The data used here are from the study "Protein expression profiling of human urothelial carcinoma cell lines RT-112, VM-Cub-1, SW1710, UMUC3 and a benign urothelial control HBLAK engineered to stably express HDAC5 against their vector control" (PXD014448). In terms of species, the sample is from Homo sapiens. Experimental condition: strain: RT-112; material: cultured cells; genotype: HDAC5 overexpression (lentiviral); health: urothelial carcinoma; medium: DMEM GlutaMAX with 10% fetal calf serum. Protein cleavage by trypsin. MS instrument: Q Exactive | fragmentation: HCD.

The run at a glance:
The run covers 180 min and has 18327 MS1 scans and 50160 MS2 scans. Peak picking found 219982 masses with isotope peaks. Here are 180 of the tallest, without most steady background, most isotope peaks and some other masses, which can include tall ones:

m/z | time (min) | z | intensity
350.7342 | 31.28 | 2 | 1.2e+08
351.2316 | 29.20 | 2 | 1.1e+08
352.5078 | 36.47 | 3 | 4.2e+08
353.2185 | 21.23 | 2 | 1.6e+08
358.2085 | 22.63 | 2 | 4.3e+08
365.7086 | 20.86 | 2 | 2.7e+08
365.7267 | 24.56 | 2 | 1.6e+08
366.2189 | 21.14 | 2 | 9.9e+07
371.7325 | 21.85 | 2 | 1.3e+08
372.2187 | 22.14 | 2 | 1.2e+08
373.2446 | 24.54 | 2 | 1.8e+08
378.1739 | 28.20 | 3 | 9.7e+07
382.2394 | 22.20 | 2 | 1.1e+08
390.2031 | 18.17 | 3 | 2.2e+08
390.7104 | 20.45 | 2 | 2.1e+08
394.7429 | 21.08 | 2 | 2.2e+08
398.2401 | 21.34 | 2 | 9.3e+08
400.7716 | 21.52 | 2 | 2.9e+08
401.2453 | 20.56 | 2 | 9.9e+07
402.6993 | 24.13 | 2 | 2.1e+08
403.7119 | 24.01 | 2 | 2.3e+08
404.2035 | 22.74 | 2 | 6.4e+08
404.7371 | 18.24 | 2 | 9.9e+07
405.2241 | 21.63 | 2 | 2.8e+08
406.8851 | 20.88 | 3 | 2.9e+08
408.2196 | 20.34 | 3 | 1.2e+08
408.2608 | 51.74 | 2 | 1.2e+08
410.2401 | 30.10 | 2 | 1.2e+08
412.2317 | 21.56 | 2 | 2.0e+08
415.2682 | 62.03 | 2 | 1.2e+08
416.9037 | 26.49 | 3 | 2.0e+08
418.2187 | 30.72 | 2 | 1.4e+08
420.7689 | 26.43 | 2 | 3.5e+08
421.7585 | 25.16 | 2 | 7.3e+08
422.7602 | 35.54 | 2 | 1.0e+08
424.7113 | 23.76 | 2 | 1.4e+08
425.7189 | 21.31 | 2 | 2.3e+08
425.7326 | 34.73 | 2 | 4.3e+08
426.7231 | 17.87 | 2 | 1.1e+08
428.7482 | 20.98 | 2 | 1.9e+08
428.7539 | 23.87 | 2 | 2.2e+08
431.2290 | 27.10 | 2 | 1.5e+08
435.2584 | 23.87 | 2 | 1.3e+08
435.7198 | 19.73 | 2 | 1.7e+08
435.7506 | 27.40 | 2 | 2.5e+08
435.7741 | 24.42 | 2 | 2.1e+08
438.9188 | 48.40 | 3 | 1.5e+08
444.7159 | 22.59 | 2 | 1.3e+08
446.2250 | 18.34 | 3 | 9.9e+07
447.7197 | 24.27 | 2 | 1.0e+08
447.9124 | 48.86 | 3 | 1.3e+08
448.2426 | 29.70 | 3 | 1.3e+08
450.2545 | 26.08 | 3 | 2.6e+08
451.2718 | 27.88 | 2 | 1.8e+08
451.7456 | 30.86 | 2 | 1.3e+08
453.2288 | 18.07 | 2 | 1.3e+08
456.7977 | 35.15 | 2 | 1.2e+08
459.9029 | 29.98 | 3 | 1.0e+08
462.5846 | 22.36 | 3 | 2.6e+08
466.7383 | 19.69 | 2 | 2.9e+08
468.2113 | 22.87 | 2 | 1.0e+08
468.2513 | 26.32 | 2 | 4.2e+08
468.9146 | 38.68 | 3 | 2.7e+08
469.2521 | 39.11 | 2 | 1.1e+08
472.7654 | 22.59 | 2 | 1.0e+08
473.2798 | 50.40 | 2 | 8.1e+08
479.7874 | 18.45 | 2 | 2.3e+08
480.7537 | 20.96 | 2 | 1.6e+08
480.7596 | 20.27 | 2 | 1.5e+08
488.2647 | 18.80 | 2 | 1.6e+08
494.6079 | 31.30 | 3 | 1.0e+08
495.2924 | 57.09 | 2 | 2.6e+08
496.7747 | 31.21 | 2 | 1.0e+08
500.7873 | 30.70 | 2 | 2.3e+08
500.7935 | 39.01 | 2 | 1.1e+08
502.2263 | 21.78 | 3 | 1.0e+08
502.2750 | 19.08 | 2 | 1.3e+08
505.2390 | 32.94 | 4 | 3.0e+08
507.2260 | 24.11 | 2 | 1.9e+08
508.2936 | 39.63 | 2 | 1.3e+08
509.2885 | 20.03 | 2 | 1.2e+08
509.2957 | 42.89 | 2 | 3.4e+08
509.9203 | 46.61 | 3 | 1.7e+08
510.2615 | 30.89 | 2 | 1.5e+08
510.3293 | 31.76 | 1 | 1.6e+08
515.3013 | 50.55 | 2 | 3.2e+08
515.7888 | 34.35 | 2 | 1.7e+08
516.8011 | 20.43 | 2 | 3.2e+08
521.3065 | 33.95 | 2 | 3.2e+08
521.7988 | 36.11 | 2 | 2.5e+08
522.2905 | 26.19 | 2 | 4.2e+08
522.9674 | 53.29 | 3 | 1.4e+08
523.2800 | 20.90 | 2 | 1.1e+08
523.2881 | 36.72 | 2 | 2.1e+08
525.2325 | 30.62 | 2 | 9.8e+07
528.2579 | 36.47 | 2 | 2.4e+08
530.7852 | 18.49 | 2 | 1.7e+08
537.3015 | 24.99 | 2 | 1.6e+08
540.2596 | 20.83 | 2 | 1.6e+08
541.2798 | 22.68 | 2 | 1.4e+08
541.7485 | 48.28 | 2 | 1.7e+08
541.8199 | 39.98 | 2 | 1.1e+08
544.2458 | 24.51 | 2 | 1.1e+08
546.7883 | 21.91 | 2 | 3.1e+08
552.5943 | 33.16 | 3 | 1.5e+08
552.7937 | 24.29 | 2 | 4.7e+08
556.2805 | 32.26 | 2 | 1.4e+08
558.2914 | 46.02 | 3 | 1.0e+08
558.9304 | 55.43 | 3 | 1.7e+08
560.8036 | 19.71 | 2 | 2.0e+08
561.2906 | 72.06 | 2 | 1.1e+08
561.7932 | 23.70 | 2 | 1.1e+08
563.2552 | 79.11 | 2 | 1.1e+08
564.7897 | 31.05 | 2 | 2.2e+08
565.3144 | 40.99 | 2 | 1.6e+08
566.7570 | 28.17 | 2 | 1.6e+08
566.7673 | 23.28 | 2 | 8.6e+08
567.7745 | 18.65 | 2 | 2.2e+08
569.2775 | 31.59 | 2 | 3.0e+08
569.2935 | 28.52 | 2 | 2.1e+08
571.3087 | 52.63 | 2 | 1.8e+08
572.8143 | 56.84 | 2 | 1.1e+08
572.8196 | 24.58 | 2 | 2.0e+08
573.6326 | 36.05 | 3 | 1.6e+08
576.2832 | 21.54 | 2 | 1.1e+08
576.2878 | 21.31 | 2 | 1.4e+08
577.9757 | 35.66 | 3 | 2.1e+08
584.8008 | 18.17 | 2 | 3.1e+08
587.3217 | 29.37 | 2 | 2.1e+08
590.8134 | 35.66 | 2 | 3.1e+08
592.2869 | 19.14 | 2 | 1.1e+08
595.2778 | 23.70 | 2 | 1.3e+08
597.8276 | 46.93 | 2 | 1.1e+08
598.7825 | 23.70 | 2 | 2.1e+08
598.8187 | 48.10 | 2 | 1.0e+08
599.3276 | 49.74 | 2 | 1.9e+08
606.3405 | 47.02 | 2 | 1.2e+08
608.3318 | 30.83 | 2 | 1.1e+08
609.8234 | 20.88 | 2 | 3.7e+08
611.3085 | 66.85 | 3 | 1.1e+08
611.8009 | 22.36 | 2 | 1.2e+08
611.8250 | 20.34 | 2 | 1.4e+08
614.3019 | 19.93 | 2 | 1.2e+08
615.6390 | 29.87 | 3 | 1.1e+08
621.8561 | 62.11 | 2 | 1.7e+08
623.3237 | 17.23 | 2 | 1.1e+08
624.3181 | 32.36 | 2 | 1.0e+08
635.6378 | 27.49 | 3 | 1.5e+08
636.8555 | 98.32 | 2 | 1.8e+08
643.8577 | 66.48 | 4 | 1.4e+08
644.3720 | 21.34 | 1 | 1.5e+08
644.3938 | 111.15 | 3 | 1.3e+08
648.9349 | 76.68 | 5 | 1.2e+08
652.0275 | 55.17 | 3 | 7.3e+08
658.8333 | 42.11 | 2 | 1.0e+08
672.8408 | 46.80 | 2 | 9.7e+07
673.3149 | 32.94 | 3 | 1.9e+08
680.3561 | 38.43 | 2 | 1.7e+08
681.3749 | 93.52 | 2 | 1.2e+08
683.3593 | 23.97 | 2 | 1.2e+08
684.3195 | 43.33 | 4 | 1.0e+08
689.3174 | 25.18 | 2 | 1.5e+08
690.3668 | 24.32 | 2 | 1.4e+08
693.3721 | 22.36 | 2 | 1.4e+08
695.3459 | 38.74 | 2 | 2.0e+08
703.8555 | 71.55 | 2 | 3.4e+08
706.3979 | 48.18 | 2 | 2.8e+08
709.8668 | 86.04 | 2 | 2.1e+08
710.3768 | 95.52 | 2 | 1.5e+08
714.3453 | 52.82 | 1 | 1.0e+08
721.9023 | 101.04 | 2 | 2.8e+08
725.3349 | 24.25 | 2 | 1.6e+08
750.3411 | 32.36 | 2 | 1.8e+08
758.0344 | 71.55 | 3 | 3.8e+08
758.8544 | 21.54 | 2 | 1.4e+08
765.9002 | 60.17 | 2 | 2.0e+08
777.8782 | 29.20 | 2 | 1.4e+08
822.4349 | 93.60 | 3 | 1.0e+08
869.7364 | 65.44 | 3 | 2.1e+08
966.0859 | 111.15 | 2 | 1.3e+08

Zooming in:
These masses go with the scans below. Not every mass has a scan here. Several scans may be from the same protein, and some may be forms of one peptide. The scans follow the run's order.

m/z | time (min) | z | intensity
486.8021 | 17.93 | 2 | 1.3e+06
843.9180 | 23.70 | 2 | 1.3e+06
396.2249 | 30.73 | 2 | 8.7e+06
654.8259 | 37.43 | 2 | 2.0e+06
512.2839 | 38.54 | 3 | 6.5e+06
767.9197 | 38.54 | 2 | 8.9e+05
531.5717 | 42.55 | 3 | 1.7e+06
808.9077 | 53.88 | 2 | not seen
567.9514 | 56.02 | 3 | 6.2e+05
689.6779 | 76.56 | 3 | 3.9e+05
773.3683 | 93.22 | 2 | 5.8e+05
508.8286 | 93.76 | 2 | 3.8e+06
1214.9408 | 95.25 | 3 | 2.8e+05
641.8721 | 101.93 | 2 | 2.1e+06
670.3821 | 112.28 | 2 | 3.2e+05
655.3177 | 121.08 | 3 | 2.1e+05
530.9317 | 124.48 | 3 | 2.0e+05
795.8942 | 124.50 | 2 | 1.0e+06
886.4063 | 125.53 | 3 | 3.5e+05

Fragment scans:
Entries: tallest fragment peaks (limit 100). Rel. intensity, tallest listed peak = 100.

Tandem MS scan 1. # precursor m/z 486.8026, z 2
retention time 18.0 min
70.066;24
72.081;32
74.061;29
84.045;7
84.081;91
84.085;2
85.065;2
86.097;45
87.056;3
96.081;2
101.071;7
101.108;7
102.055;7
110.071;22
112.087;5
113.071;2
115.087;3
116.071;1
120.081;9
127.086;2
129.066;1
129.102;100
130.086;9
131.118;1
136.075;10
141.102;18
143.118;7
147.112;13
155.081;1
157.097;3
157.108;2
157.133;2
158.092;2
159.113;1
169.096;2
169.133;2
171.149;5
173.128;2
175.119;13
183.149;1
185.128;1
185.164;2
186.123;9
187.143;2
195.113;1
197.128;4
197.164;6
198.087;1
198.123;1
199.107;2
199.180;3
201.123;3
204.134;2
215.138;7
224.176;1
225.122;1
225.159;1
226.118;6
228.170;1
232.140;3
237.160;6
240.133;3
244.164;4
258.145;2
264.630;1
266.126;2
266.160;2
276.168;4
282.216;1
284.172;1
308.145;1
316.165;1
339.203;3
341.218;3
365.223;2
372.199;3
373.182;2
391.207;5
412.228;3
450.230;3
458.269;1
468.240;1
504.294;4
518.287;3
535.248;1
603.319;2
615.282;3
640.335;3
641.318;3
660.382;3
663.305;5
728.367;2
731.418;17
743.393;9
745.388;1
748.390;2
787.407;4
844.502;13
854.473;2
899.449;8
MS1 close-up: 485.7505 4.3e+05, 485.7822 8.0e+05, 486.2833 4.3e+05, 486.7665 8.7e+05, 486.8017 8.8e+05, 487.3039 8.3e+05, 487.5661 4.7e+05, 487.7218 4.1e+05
Interpretation: KLAYRPPK (confident)
Assignments:
  147.112 y1
  244.164 y2
  341.218 y3
  660.382 y5
  731.418 y6
  844.502 y7
  365.223 b6^2
  129.102 y1-H2O
  130.086 y1-NH3
  224.176 b2-H2O
  225.159 b2-NH3
  101.108 a1
  391.207 int. AYR
  504.294 int. LAYR
  70.066 imm(P)
  84.081 imm(K-NH3)
  86.097 imm(L/I)
  112.087 imm(R-NH3)
  136.075 imm(Y)

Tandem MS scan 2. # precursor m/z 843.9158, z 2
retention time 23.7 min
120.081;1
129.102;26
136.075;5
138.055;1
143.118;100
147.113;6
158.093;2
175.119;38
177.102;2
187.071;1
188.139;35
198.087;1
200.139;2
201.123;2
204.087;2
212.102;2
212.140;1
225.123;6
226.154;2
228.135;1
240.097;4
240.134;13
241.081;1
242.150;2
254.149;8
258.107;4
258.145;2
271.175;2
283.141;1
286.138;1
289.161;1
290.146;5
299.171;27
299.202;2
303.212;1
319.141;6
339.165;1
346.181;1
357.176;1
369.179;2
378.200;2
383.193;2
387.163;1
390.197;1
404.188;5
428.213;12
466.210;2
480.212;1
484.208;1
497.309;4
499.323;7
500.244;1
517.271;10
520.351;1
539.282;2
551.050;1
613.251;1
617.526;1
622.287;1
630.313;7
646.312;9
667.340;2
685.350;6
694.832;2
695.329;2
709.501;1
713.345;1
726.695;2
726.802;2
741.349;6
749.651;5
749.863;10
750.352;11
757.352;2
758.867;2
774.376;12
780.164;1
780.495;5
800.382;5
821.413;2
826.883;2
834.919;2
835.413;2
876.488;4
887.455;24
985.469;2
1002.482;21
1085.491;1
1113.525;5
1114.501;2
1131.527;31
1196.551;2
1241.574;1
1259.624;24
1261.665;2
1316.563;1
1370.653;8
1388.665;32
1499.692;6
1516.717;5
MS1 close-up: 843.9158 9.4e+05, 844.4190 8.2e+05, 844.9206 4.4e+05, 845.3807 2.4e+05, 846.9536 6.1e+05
Interpretation: (+57.02)-LQEKEDLQELNDR (fairly confident)
Assignments:
  175.119 y1
  290.146 y2
  404.188 y3
  517.271 y4
  646.312 y5
  774.376 y6
  887.455 y7
  1002.482 y8
  1131.527 y9
  1259.624 y10
  630.313 y10^2
  1388.665 y11
  694.832 y11^2
  1516.717 y12
  758.867 y12^2
  299.171 b2
  428.213 b3
  685.350 b5
  800.382 b6
  158.093 y1-NH3
  387.163 y3-NH3
  500.244 y4-NH3
  757.352 y6-NH3
  1113.525 y9-H2O
  1114.501 y9-NH3
  1370.653 y11-H2O
  1499.692 y12-NH3
  749.863 y12-H2O^2
  750.352 y12-NH3^2
  539.282 b4-NH3
  667.340 b5-H2O
  143.118 a1
  271.175 a2
  834.919 prec-H2O^2
  200.139 int. LN-CO
  228.135 int. LN
  240.097 int. QE-H2O
  240.134 int. EK-H2O
  242.150 int. LQ
  258.107 int. QE
  258.145 int. EK
  357.176 int. DLQ
  695.329 y11^2 isotope
  835.413 prec-H2O^2 isotope

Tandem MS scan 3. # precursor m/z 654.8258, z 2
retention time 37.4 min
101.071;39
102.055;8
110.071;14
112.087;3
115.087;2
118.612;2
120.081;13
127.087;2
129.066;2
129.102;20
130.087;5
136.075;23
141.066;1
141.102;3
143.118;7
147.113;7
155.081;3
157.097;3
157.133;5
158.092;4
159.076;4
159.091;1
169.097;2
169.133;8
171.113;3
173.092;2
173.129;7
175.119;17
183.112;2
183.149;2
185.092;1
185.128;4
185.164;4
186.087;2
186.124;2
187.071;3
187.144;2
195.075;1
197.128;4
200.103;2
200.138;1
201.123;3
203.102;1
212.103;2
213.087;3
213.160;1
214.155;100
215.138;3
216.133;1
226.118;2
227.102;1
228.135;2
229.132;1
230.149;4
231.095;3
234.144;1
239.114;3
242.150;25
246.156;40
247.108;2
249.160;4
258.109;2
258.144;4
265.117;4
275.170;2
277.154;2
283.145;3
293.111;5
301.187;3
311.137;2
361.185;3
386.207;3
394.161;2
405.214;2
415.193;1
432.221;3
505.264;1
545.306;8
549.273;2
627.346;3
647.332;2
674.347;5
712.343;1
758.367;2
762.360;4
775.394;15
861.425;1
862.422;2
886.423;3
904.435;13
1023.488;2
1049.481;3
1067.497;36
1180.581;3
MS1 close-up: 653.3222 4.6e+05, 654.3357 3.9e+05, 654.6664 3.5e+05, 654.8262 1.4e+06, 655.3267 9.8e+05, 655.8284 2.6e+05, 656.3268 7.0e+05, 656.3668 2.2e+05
Interpretation: (+57.02)-ALYETELADAR (fairly confident)
Assignments:
  175.119 y1
  246.156 y2
  361.185 y3
  432.221 y4
  545.306 y5
  674.347 y6
  775.394 y7
  904.435 y8
  1067.497 y9
  1180.581 y10
  129.066 b1
  242.150 b2
  405.214 b3
  158.092 y1-NH3
  229.132 y2-NH3
  415.193 y4-NH3
  758.367 y7-NH3
  886.423 y8-H2O
  1049.481 y9-H2O
  101.071 a1
  214.155 a2
  157.133 int. LA-CO
  159.076 int. AD-CO
  185.128 int. LA
  187.071 int. AD
  203.102 int. ET-CO
  213.087 int. ET-H2O
  231.095 int. ET
  249.160 int. LY-CO
  258.109 int. ADA
  265.117 int. YE-CO
  277.154 int. LY
  293.111 int. YE
  394.161 int. YET
  102.055 imm(E)
  112.087 imm(R-NH3)
  136.075 imm(Y)

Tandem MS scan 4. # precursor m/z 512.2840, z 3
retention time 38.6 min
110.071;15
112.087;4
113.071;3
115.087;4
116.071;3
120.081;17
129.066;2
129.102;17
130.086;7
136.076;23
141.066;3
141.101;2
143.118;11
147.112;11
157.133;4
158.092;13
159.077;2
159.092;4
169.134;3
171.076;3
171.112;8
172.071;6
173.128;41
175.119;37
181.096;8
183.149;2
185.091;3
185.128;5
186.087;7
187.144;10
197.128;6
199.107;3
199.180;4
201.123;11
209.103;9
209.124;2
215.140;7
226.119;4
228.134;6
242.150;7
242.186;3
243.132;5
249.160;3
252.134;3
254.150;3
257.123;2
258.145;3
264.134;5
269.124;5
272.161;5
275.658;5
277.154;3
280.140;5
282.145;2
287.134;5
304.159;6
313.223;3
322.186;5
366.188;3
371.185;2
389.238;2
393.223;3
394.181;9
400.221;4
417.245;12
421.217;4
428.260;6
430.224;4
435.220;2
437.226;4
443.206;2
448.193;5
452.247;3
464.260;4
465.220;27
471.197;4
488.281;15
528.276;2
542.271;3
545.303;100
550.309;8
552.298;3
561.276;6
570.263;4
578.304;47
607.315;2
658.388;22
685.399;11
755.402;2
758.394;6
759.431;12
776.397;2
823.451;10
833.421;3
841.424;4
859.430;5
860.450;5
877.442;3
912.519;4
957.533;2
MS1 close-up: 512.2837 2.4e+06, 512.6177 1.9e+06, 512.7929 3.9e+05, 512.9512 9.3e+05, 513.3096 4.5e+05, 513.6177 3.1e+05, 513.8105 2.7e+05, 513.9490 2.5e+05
Interpretation: NAAHALPTTLGALER (confident)
Assignments:
  175.119 y1
  304.159 y2
  417.245 y3
  209.124 y3^2
  488.281 y4
  545.303 y5
  658.388 y6
  759.431 y7
  957.533 y9
  186.087 b2
  257.123 b3
  394.181 b4
  465.220 b5
  578.304 b6
  776.397 b8
  877.442 b9
  287.134 y2-NH3
  400.221 y3-NH3
  528.276 y5-NH3
  448.193 b5-NH3
  561.276 b6-NH3
  758.394 b8-H2O
  859.430 b9-H2O
  430.224 b9-H2O^2
  158.092 a2
  366.188 a4
  437.226 a5
  550.309 a6
  129.066 int. GA
  143.118 int. LG-CO
  157.133 int. AL-CO
  171.112 int. LG
  181.096 int. PT-H2O
  185.128 int. AL
  187.144 int. TL-CO
  197.128 int. TL-H2O
  199.107 int. PT
  209.103 int. AH
  215.140 int. TL
  242.150 int. LGA
  243.132 int. LE
  254.150 int. TLG-H2O
  272.161 int. TLG
  280.140 int. AAH
  322.186 int. HAL
  393.223 int. AHAL
  110.071 imm(H)
  112.087 imm(R-NH3)

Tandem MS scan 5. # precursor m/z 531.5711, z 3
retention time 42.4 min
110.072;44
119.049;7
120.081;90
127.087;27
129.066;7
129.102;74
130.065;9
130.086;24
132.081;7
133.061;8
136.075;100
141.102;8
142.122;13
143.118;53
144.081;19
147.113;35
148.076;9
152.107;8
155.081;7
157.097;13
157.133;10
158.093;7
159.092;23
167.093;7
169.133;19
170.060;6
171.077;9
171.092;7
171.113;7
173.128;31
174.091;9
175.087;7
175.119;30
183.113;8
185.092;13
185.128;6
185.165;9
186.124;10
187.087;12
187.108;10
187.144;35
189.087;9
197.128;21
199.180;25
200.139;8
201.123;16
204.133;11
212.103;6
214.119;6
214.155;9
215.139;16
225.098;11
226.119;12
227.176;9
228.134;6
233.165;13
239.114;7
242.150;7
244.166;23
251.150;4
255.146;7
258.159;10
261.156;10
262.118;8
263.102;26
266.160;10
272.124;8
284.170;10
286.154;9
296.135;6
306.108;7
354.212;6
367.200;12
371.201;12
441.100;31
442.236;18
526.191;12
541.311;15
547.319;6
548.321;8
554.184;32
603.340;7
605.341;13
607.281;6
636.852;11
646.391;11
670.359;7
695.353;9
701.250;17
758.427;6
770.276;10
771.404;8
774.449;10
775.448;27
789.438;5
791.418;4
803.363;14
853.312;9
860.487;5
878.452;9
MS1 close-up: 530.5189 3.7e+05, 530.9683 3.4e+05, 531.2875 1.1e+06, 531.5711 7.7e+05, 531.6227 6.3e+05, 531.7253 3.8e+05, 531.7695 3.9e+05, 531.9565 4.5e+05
Interpretation: C(+39.99)C(+57.02)HLFSTYVASHK (leaning)
Assignments:
  147.113 y1
  284.170 y2
  371.201 y3
  442.236 y4
  541.311 y5
  441.100 b3
  554.184 b4
  701.250 b5
  129.102 y1-H2O
  130.086 y1-NH3
  266.160 y2-H2O
  770.276 b6-H2O
  526.191 a4
  296.135 int. ASH
  110.072 imm(H)
  120.081 imm(F)
  136.075 imm(Y)

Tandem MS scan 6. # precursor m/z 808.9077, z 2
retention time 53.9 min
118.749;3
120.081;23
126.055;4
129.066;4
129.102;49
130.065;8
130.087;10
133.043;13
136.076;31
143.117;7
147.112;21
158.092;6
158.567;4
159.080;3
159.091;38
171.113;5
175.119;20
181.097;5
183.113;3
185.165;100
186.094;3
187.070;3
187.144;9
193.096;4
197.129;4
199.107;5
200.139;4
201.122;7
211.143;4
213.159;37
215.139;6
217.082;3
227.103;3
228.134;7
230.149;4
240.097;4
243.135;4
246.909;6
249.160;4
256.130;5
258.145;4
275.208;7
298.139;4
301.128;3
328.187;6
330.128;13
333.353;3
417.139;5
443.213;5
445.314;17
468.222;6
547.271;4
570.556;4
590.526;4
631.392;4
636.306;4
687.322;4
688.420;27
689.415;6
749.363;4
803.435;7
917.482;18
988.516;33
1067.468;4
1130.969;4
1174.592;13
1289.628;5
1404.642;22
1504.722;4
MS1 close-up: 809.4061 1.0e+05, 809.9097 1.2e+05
Interpretation: IVDDWANDGWGLKK (confident)
Assignments:
  147.112 y1
  275.208 y2
  445.314 y4
  631.392 y5
  688.420 y6
  803.435 y7
  917.482 y8
  988.516 y9
  1174.592 y10
  1289.628 y11
  1404.642 y12
  213.159 b2
  328.187 b3
  443.213 b4
  129.102 y1-H2O
  130.087 y1-NH3
  636.306 y11-H2O^2
  185.165 a2
  143.117 int. GL-CO
  171.113 int. GL
  301.128 int. GWG
  330.128 int. VDD
  417.139 int. DDW
  159.091 imm(W)

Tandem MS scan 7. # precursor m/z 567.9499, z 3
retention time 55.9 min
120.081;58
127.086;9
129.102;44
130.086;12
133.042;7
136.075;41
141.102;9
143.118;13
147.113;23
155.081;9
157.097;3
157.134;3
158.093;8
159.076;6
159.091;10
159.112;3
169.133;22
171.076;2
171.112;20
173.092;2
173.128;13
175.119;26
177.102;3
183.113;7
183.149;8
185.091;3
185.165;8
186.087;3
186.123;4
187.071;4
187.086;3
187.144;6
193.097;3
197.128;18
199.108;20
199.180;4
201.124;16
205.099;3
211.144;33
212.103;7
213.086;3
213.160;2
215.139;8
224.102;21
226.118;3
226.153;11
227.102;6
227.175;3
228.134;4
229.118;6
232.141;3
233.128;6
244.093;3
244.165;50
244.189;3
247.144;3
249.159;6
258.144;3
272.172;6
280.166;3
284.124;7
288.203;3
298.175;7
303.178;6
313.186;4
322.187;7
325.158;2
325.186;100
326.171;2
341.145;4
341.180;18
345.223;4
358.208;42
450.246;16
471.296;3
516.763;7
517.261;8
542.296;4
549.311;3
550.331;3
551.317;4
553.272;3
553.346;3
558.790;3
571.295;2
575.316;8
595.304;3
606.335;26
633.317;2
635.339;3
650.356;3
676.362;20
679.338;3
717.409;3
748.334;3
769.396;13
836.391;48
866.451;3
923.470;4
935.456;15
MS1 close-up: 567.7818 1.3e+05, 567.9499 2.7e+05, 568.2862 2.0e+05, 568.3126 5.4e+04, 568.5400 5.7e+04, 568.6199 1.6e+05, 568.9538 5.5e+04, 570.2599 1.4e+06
Interpretation: unassigned

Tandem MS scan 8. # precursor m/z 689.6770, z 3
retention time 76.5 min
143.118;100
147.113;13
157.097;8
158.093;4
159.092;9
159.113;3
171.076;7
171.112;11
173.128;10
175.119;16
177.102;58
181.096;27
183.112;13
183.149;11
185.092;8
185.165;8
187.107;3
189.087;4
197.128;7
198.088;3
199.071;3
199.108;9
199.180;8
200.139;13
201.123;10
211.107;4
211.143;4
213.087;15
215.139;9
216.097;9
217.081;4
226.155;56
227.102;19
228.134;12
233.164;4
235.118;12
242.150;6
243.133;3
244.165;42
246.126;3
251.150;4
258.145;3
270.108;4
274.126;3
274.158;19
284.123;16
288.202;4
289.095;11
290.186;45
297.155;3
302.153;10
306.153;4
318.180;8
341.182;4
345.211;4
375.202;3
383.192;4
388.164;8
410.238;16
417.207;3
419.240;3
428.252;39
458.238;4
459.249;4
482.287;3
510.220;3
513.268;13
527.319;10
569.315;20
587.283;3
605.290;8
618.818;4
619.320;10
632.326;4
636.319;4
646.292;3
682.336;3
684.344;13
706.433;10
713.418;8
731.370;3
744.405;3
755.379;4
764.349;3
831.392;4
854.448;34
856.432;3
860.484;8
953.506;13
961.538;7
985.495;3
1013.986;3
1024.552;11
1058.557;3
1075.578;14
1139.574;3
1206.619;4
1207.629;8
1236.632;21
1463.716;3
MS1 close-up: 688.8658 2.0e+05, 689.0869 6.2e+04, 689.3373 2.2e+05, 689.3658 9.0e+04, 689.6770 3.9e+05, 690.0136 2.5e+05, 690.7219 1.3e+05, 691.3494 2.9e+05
Interpretation: (+57.02)-FLGTEPEPDAVGLDSGHIR (leaning)
Assignments:
  175.119 y1
  288.202 y2
  482.287 y4
  569.315 y5
  684.344 y6
  854.448 y8
  953.506 y9
  1024.552 y10
  1139.574 y11
  1236.632 y12
  618.818 y12^2
  318.180 b2
  375.202 b3
  605.290 b5
  831.392 b7
  158.093 y1-NH3
  458.238 b4-H2O
  587.283 b5-H2O
  177.102 a1
  290.186 a2
  228.134 int. AVG
  284.123 int. PDA
  383.192 int. PDAV
  510.220 int. PEPDA

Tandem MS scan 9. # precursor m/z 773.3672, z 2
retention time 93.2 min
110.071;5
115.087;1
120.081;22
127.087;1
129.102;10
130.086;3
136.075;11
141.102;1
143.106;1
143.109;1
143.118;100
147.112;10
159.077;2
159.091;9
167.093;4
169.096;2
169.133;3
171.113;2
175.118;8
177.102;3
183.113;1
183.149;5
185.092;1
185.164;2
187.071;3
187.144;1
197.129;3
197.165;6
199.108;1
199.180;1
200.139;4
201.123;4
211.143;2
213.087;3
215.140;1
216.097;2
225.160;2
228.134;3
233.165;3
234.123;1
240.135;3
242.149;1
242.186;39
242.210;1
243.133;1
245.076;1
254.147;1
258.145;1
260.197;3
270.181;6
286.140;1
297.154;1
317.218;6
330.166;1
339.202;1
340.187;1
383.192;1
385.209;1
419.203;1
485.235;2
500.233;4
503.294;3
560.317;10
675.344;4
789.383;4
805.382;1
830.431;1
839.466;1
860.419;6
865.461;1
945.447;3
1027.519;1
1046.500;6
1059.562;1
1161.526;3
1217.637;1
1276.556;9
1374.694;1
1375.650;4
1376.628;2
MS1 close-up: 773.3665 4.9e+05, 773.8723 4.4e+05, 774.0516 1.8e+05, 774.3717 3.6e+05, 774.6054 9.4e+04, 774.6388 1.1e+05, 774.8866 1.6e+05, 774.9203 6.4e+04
Interpretation: (+57.02)-IVDDWANDGWGLK (fairly confident)
Assignments:
  147.112 y1
  260.197 y2
  317.218 y3
  503.294 y4
  560.317 y5
  675.344 y6
  789.383 y7
  860.419 y8
  1046.500 y9
  1161.526 y10
  1276.556 y11
  171.113 b1
  270.181 b2
  385.209 b3
  500.233 b4
  129.102 y1-H2O
  130.086 y1-NH3
  143.118 a1
  242.186 a2
  159.091 imm(W)

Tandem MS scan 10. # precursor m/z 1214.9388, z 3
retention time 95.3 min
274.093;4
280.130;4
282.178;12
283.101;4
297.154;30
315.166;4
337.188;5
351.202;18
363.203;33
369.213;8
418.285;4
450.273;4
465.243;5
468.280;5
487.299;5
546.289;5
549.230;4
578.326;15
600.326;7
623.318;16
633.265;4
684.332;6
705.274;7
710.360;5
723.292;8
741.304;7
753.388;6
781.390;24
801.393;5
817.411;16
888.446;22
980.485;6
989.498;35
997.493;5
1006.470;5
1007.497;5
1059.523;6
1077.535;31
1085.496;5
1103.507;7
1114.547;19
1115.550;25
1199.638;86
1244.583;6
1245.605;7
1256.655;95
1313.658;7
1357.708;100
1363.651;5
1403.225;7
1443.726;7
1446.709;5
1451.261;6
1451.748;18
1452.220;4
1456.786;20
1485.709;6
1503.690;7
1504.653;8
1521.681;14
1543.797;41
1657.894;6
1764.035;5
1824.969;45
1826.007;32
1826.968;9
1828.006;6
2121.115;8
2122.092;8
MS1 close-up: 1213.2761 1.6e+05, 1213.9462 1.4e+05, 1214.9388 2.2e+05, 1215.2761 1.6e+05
Interpretation: TSAGSYSSPPPAPYSAPQAPALSVTGPITANSEQIAR isolated at M+1 (leaning); alternatively TSAGSYSSPPPAPYSAPQ(+0.98)APALSVTGPITANSEQIAR (doubtful)
Assignments, assuming the first:
  487.299 y4
  817.411 y7
  888.446 y8
  989.498 y9
  1199.638 y11
  600.326 y11^2
  1256.655 y12
  1357.708 y13
  1456.786 y14
  1543.797 y15
  1824.969 y18
  2121.115 y21
  1451.261 y29^2
  741.304 b8
  1103.507 b12
  1521.681 b16
  549.230 b6-H2O
  723.292 b8-H2O
  1085.496 b12-H2O
  1503.690 b16-H2O
  297.154 int. APQ
  363.203 int. PPPA
  369.213 int. PALS
  465.243 int. PQAPA
  468.280 int. PALSV
  578.326 int. PQAPAL
  623.318 int. PPPAPY

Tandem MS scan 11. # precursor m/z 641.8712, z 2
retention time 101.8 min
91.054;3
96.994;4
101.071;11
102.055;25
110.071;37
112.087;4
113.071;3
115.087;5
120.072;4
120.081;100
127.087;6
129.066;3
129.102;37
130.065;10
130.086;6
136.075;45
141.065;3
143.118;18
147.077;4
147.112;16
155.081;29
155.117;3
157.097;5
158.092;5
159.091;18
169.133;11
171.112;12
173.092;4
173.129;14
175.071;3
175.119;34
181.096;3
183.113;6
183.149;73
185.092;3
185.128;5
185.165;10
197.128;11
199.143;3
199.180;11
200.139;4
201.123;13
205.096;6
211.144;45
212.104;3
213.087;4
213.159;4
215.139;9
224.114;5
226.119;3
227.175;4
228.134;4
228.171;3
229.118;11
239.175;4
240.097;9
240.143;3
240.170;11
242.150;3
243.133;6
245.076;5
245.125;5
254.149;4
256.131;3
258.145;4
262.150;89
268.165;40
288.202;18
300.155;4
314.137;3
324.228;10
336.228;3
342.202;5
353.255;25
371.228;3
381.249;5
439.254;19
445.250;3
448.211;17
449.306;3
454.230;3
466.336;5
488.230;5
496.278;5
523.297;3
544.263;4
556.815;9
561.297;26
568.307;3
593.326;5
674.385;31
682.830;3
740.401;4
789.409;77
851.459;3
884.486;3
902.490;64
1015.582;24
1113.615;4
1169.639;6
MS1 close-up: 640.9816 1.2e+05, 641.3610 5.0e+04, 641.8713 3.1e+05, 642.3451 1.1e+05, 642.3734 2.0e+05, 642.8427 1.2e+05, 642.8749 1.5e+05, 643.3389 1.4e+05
Interpretation: LGPLLDILADSR (confident)
Assignments:
  175.119 y1
  262.150 y2
  448.211 y4
  561.297 y5
  674.385 y6
  789.409 y7
  902.490 y8
  1015.582 y9
  556.815 y10^2
  171.112 b2
  268.165 b3
  381.249 b4
  158.092 y1-NH3
  245.125 y2-NH3
  884.486 y8-H2O
  143.118 a2
  240.170 a3
  353.255 a4
  300.155 int. LAD
  324.228 int. PLL
  342.202 int. LLD
  439.254 int. PLLD
  112.087 imm(R-NH3)

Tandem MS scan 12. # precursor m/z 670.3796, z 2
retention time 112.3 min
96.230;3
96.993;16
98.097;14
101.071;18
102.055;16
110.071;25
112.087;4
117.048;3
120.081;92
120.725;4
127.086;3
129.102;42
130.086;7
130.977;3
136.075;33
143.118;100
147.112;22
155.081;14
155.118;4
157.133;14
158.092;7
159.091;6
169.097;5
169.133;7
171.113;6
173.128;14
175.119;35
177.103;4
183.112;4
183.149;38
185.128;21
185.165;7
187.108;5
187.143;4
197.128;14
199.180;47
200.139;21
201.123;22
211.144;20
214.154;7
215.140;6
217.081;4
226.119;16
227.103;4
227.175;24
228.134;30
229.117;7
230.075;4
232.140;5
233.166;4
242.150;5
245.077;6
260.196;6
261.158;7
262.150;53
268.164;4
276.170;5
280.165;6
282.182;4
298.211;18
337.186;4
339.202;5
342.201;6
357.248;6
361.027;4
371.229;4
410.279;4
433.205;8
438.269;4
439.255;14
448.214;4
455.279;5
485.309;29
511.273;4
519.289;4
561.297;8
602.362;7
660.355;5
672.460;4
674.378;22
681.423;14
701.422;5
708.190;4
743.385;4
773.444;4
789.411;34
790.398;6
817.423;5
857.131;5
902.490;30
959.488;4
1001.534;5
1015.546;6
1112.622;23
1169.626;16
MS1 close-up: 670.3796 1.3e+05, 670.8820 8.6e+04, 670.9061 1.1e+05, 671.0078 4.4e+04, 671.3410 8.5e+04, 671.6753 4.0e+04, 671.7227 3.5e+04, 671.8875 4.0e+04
Against scan 11, this peptide measures about 57.02 Da heavier. The peaks in common include that scan's y1, y2, y4, y5, y6, y7 and y8. Shifted by that mass: scan 11's b2 to 228.134, b4 to 438.269.
Interpretation: (+57.02)-LGPLLDILADSR (fairly confident)
Assignments:
  175.119 y1
  262.150 y2
  448.214 y4
  561.297 y5
  674.378 y6
  789.411 y7
  902.490 y8
  1112.622 y10
  171.113 b1
  228.134 b2
  438.269 b4
  158.092 y1-NH3
  143.118 a1
  200.139 a2
  268.164 int. GPL
  298.211 int. ILA
  342.201 int. LLD
  439.255 int. PLLD
  112.087 imm(R-NH3)

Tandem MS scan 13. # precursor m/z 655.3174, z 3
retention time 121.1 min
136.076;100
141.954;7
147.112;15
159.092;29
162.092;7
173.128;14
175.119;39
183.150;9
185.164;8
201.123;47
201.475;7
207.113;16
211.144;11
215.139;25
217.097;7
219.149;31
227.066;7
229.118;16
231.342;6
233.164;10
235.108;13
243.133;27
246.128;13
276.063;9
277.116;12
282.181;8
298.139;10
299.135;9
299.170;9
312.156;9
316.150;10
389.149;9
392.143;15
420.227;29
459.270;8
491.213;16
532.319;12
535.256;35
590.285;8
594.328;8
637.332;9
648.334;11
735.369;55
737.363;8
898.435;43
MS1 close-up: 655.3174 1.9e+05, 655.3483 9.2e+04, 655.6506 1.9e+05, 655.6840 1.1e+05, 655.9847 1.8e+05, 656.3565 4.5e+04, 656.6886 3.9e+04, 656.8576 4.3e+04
Interpretation: VFEDVLESFYSIDC(+57.02)IK (confident)
Assignments:
  147.112 y1
  420.227 y3
  535.256 y4
  648.334 y5
  735.369 y6
  898.435 y7
  737.363 y12^2
  491.213 b4
  590.285 b5
  219.149 a2
  173.128 int. SI-CO
  201.123 int. SI
  207.113 int. SF-CO
  215.139 int. LE-CO
  217.097 int. SF-H2O
  229.118 int. ID
  235.108 int. SF
  243.133 int. LE
  276.063 int. DC(+57.02)
  277.116 int. FE
  298.139 int. SID-H2O
  316.150 int. SID
  389.149 int. IDC(+57.02)
  392.143 int. FED
  136.076 imm(Y)

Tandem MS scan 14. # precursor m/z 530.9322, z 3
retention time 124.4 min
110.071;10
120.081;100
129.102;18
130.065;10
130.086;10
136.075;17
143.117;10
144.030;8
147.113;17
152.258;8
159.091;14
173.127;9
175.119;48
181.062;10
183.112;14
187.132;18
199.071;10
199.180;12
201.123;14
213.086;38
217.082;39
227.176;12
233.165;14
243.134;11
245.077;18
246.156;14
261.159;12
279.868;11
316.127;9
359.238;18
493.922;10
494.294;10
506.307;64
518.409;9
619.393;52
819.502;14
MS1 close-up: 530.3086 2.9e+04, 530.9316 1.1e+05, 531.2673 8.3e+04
Interpretation: DEPDWESLIFLAR (confident)
Assignments:
  175.119 y1
  246.156 y2
  359.238 y3
  506.307 y4
  619.393 y5
  819.502 y7
  245.077 b2
  217.082 a2
  173.127 int. SL-CO
  183.112 int. SL-H2O
  199.180 int. LI-CO
  201.123 int. SL
  213.086 int. PD
  227.176 int. LI
  233.165 int. IF-CO
  261.159 int. IF
  316.127 int. WE
  120.081 imm(F)
  159.091 imm(W)

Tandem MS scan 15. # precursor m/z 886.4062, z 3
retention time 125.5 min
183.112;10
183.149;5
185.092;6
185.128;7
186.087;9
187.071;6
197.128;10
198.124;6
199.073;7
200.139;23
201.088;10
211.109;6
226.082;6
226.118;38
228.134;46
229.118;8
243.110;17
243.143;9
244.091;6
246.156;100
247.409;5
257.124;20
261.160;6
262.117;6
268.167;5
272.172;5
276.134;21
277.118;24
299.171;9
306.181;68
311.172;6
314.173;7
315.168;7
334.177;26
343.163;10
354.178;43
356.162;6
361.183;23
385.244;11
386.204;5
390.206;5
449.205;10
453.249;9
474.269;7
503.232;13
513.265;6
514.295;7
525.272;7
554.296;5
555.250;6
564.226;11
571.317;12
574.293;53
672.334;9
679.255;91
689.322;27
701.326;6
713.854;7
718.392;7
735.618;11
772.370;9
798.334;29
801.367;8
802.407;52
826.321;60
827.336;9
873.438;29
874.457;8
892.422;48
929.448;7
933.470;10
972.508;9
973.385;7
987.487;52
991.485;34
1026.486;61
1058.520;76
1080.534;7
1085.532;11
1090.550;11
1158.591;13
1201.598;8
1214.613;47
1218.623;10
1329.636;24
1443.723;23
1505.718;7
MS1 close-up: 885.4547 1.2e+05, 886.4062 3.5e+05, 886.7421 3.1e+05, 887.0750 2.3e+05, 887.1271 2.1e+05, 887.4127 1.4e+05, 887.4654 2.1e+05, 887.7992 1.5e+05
Interpretation: (+57.02)-IYDDDFFQNLDGVANALDNVDAR (leaning)
Assignments:
  246.156 y2
  361.183 y3
  574.293 y5
  689.322 y6
  802.407 y7
  873.438 y8
  987.487 y9
  1058.520 y10
  1214.613 y12
  1329.636 y13
  334.177 b2
  449.205 b3
  564.226 b4
  679.255 b5
  826.321 b6
  973.385 b7
  306.181 a2
  798.334 a6
  185.128 int. AL
  186.087 int. AN
  187.071 int. DA
  200.139 int. NL-CO
  228.134 int. NL
  229.118 int. LD
  243.110 int. QN
  257.124 int. ANA
  276.134 int. FQ
  299.171 int. NAL
  343.163 int. NLD

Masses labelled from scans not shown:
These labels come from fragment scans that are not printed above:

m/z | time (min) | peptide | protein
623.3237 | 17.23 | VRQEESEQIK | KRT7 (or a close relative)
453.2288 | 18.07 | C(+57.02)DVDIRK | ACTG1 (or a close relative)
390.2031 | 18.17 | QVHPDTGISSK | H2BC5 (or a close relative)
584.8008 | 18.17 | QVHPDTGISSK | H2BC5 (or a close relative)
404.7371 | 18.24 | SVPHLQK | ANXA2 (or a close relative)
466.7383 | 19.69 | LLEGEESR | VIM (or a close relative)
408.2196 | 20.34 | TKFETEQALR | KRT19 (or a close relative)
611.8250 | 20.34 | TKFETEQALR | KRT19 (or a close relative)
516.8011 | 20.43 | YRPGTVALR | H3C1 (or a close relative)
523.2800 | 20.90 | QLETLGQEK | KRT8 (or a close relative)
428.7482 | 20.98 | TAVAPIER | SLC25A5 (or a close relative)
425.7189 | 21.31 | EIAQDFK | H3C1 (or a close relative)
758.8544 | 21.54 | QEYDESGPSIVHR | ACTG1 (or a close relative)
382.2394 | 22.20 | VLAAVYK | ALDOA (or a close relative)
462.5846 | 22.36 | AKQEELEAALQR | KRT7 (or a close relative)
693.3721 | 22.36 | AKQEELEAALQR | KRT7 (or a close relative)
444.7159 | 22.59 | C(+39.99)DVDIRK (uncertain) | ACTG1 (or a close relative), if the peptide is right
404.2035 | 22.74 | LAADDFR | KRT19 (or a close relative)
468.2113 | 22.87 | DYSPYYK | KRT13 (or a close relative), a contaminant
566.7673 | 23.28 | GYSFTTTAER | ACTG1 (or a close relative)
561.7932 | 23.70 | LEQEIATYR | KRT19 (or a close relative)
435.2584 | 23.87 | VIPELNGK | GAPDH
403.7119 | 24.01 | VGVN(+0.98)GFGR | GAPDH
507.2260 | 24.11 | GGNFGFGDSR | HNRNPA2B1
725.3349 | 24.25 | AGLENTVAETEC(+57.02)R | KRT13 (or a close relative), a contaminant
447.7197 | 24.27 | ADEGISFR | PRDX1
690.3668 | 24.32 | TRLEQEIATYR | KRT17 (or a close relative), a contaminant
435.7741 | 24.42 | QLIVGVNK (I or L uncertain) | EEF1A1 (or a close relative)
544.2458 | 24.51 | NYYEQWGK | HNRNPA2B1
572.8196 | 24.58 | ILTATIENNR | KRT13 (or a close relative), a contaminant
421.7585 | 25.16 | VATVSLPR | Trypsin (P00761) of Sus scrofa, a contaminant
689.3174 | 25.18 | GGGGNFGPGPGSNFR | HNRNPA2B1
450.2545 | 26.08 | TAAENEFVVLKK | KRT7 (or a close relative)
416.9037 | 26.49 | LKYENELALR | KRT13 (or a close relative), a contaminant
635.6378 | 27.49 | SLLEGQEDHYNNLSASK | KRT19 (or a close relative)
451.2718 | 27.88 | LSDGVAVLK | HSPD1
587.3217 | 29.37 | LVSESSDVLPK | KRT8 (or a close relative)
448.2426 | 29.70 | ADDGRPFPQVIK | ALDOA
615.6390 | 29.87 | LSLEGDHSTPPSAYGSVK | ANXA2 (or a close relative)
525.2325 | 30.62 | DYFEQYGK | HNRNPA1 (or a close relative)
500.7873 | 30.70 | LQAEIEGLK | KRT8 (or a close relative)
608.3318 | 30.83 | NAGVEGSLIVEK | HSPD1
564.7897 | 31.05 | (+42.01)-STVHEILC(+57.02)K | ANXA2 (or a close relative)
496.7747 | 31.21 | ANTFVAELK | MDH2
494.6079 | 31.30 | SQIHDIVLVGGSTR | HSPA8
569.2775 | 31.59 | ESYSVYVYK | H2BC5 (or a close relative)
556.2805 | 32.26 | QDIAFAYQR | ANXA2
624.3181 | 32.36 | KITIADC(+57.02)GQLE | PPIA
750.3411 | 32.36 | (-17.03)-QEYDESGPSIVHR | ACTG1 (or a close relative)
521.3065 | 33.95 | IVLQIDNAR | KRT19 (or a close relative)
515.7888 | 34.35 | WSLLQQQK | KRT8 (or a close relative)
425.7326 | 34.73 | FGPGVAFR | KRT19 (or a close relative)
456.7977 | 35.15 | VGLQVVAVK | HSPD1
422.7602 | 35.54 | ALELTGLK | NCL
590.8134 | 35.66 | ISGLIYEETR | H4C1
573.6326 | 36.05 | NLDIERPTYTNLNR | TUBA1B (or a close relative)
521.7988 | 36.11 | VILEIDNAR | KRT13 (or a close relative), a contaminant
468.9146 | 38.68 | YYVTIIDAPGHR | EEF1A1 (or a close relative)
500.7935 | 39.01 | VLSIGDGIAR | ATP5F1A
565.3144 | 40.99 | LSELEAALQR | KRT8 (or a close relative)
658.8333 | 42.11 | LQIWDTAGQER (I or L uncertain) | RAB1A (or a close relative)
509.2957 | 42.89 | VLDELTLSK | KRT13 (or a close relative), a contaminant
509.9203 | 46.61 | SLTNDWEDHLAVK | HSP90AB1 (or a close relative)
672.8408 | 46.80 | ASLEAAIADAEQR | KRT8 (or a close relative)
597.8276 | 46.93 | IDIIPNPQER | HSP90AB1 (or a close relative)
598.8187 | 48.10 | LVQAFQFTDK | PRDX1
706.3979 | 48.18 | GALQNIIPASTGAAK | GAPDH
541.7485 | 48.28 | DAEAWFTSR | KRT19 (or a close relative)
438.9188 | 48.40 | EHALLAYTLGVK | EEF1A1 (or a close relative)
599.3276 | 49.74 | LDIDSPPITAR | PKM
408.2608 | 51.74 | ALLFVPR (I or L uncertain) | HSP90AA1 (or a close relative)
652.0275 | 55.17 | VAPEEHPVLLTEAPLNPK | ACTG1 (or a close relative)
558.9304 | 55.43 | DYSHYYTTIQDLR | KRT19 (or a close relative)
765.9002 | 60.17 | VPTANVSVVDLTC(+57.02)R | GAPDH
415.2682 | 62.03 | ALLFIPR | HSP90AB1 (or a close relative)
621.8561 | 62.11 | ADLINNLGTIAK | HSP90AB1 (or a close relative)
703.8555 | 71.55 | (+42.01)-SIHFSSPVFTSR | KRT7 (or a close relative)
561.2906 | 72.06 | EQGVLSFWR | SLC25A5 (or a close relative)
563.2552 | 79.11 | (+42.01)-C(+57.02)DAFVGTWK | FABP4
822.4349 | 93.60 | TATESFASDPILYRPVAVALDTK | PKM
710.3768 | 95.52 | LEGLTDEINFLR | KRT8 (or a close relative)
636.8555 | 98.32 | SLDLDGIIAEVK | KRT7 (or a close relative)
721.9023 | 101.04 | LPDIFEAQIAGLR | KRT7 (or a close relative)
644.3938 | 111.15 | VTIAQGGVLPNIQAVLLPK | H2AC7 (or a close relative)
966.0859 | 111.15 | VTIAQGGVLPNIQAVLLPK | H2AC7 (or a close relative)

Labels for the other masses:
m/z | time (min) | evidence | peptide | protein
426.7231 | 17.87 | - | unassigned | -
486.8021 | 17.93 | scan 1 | KLAYRPPK | CYC1
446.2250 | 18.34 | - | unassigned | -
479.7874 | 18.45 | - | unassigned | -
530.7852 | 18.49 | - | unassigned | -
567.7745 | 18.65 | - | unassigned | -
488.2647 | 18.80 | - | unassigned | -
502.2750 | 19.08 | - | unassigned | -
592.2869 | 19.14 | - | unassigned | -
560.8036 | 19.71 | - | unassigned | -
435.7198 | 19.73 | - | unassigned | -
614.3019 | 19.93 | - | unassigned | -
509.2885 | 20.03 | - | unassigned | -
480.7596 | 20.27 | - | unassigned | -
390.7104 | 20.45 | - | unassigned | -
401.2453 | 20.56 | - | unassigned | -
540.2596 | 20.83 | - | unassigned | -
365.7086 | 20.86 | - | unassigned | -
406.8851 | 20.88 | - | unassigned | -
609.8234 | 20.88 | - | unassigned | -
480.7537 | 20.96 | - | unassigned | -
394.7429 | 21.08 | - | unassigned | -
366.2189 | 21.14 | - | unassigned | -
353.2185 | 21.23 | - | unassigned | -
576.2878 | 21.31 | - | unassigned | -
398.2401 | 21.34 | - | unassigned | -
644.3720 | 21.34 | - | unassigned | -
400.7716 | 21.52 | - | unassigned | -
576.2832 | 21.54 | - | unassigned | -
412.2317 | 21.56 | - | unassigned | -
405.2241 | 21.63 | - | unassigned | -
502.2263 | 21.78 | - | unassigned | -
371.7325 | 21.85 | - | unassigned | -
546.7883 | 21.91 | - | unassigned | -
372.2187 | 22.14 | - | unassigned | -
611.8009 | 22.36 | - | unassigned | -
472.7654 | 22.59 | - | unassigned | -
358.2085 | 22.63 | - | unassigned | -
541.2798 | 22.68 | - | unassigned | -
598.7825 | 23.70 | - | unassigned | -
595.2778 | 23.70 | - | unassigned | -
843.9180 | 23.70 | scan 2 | (+57.02)-LQEKEDLQELNDR | LMNA
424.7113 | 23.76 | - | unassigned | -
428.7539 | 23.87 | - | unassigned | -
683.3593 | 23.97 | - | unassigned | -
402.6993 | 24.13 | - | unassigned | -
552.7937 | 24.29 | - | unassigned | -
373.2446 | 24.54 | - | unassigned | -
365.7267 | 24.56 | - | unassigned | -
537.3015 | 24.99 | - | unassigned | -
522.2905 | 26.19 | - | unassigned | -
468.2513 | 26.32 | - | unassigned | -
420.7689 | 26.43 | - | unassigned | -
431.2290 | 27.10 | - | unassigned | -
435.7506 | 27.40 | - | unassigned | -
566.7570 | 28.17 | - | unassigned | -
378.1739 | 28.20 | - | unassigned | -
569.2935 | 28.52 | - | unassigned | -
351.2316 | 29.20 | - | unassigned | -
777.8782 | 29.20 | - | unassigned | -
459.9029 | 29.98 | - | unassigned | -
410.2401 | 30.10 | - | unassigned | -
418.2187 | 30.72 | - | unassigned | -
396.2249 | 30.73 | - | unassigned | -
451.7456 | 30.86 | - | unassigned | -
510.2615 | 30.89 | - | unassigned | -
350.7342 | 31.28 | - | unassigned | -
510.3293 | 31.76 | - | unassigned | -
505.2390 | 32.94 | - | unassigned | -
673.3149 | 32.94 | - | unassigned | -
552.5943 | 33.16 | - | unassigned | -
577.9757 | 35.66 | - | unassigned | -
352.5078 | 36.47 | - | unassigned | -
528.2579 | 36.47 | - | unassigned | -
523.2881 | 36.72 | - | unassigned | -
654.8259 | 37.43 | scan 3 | (+57.02)-ALYETELADAR | LMNB1
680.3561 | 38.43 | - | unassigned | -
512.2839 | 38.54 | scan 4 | NAAHALPTTLGALER | COLGALT1
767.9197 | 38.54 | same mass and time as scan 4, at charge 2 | NAAHALPTTLGALER | COLGALT1
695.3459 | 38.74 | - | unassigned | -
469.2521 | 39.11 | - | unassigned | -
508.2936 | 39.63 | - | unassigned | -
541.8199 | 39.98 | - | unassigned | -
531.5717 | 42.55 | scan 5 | C(+39.99)C(+57.02)HLFSTYVASHK (uncertain) | ACBD3, if the peptide is right
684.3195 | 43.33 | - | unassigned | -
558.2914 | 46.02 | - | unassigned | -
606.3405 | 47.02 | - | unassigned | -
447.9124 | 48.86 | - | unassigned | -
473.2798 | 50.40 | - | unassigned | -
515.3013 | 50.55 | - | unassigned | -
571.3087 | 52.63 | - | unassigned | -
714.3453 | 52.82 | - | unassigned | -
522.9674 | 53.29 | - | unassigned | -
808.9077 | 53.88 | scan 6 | IVDDWANDGWGLKK | CANX
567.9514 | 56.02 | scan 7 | unassigned | -
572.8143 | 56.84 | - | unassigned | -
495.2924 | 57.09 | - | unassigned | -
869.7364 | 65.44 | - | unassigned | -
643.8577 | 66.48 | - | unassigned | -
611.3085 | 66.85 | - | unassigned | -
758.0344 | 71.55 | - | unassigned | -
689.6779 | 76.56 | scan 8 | (+57.02)-FLGTEPEPDAVGLDSGHIR (uncertain) | TST, if the peptide is right
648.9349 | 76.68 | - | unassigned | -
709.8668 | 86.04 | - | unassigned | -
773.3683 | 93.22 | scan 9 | (+57.02)-IVDDWANDGWGLK | CANX
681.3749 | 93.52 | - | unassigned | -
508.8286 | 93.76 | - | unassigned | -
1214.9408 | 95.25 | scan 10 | TSAGSYSSPPPAPYSAPQAPALSVTGPITANSEQIAR isolated at M+1 (uncertain) | TOM1L2
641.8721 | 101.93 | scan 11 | LGPLLDILADSR | MOGS
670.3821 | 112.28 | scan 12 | (+57.02)-LGPLLDILADSR | MOGS
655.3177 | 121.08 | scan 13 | VFEDVLESFYSIDC(+57.02)IK | PAXBP1
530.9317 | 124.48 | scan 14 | DEPDWESLIFLAR | GMPS
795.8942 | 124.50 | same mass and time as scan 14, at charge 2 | DEPDWESLIFLAR | GMPS
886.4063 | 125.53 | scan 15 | (+57.02)-IYDDDFFQNLDGVANALDNVDAR (uncertain) | UBA1, if the peptide is right

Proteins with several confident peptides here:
- Scans 6 and 9: 2 peptides of Calnexin (CANX, P27824). These scans cover residues 446-459 of its 592 residues.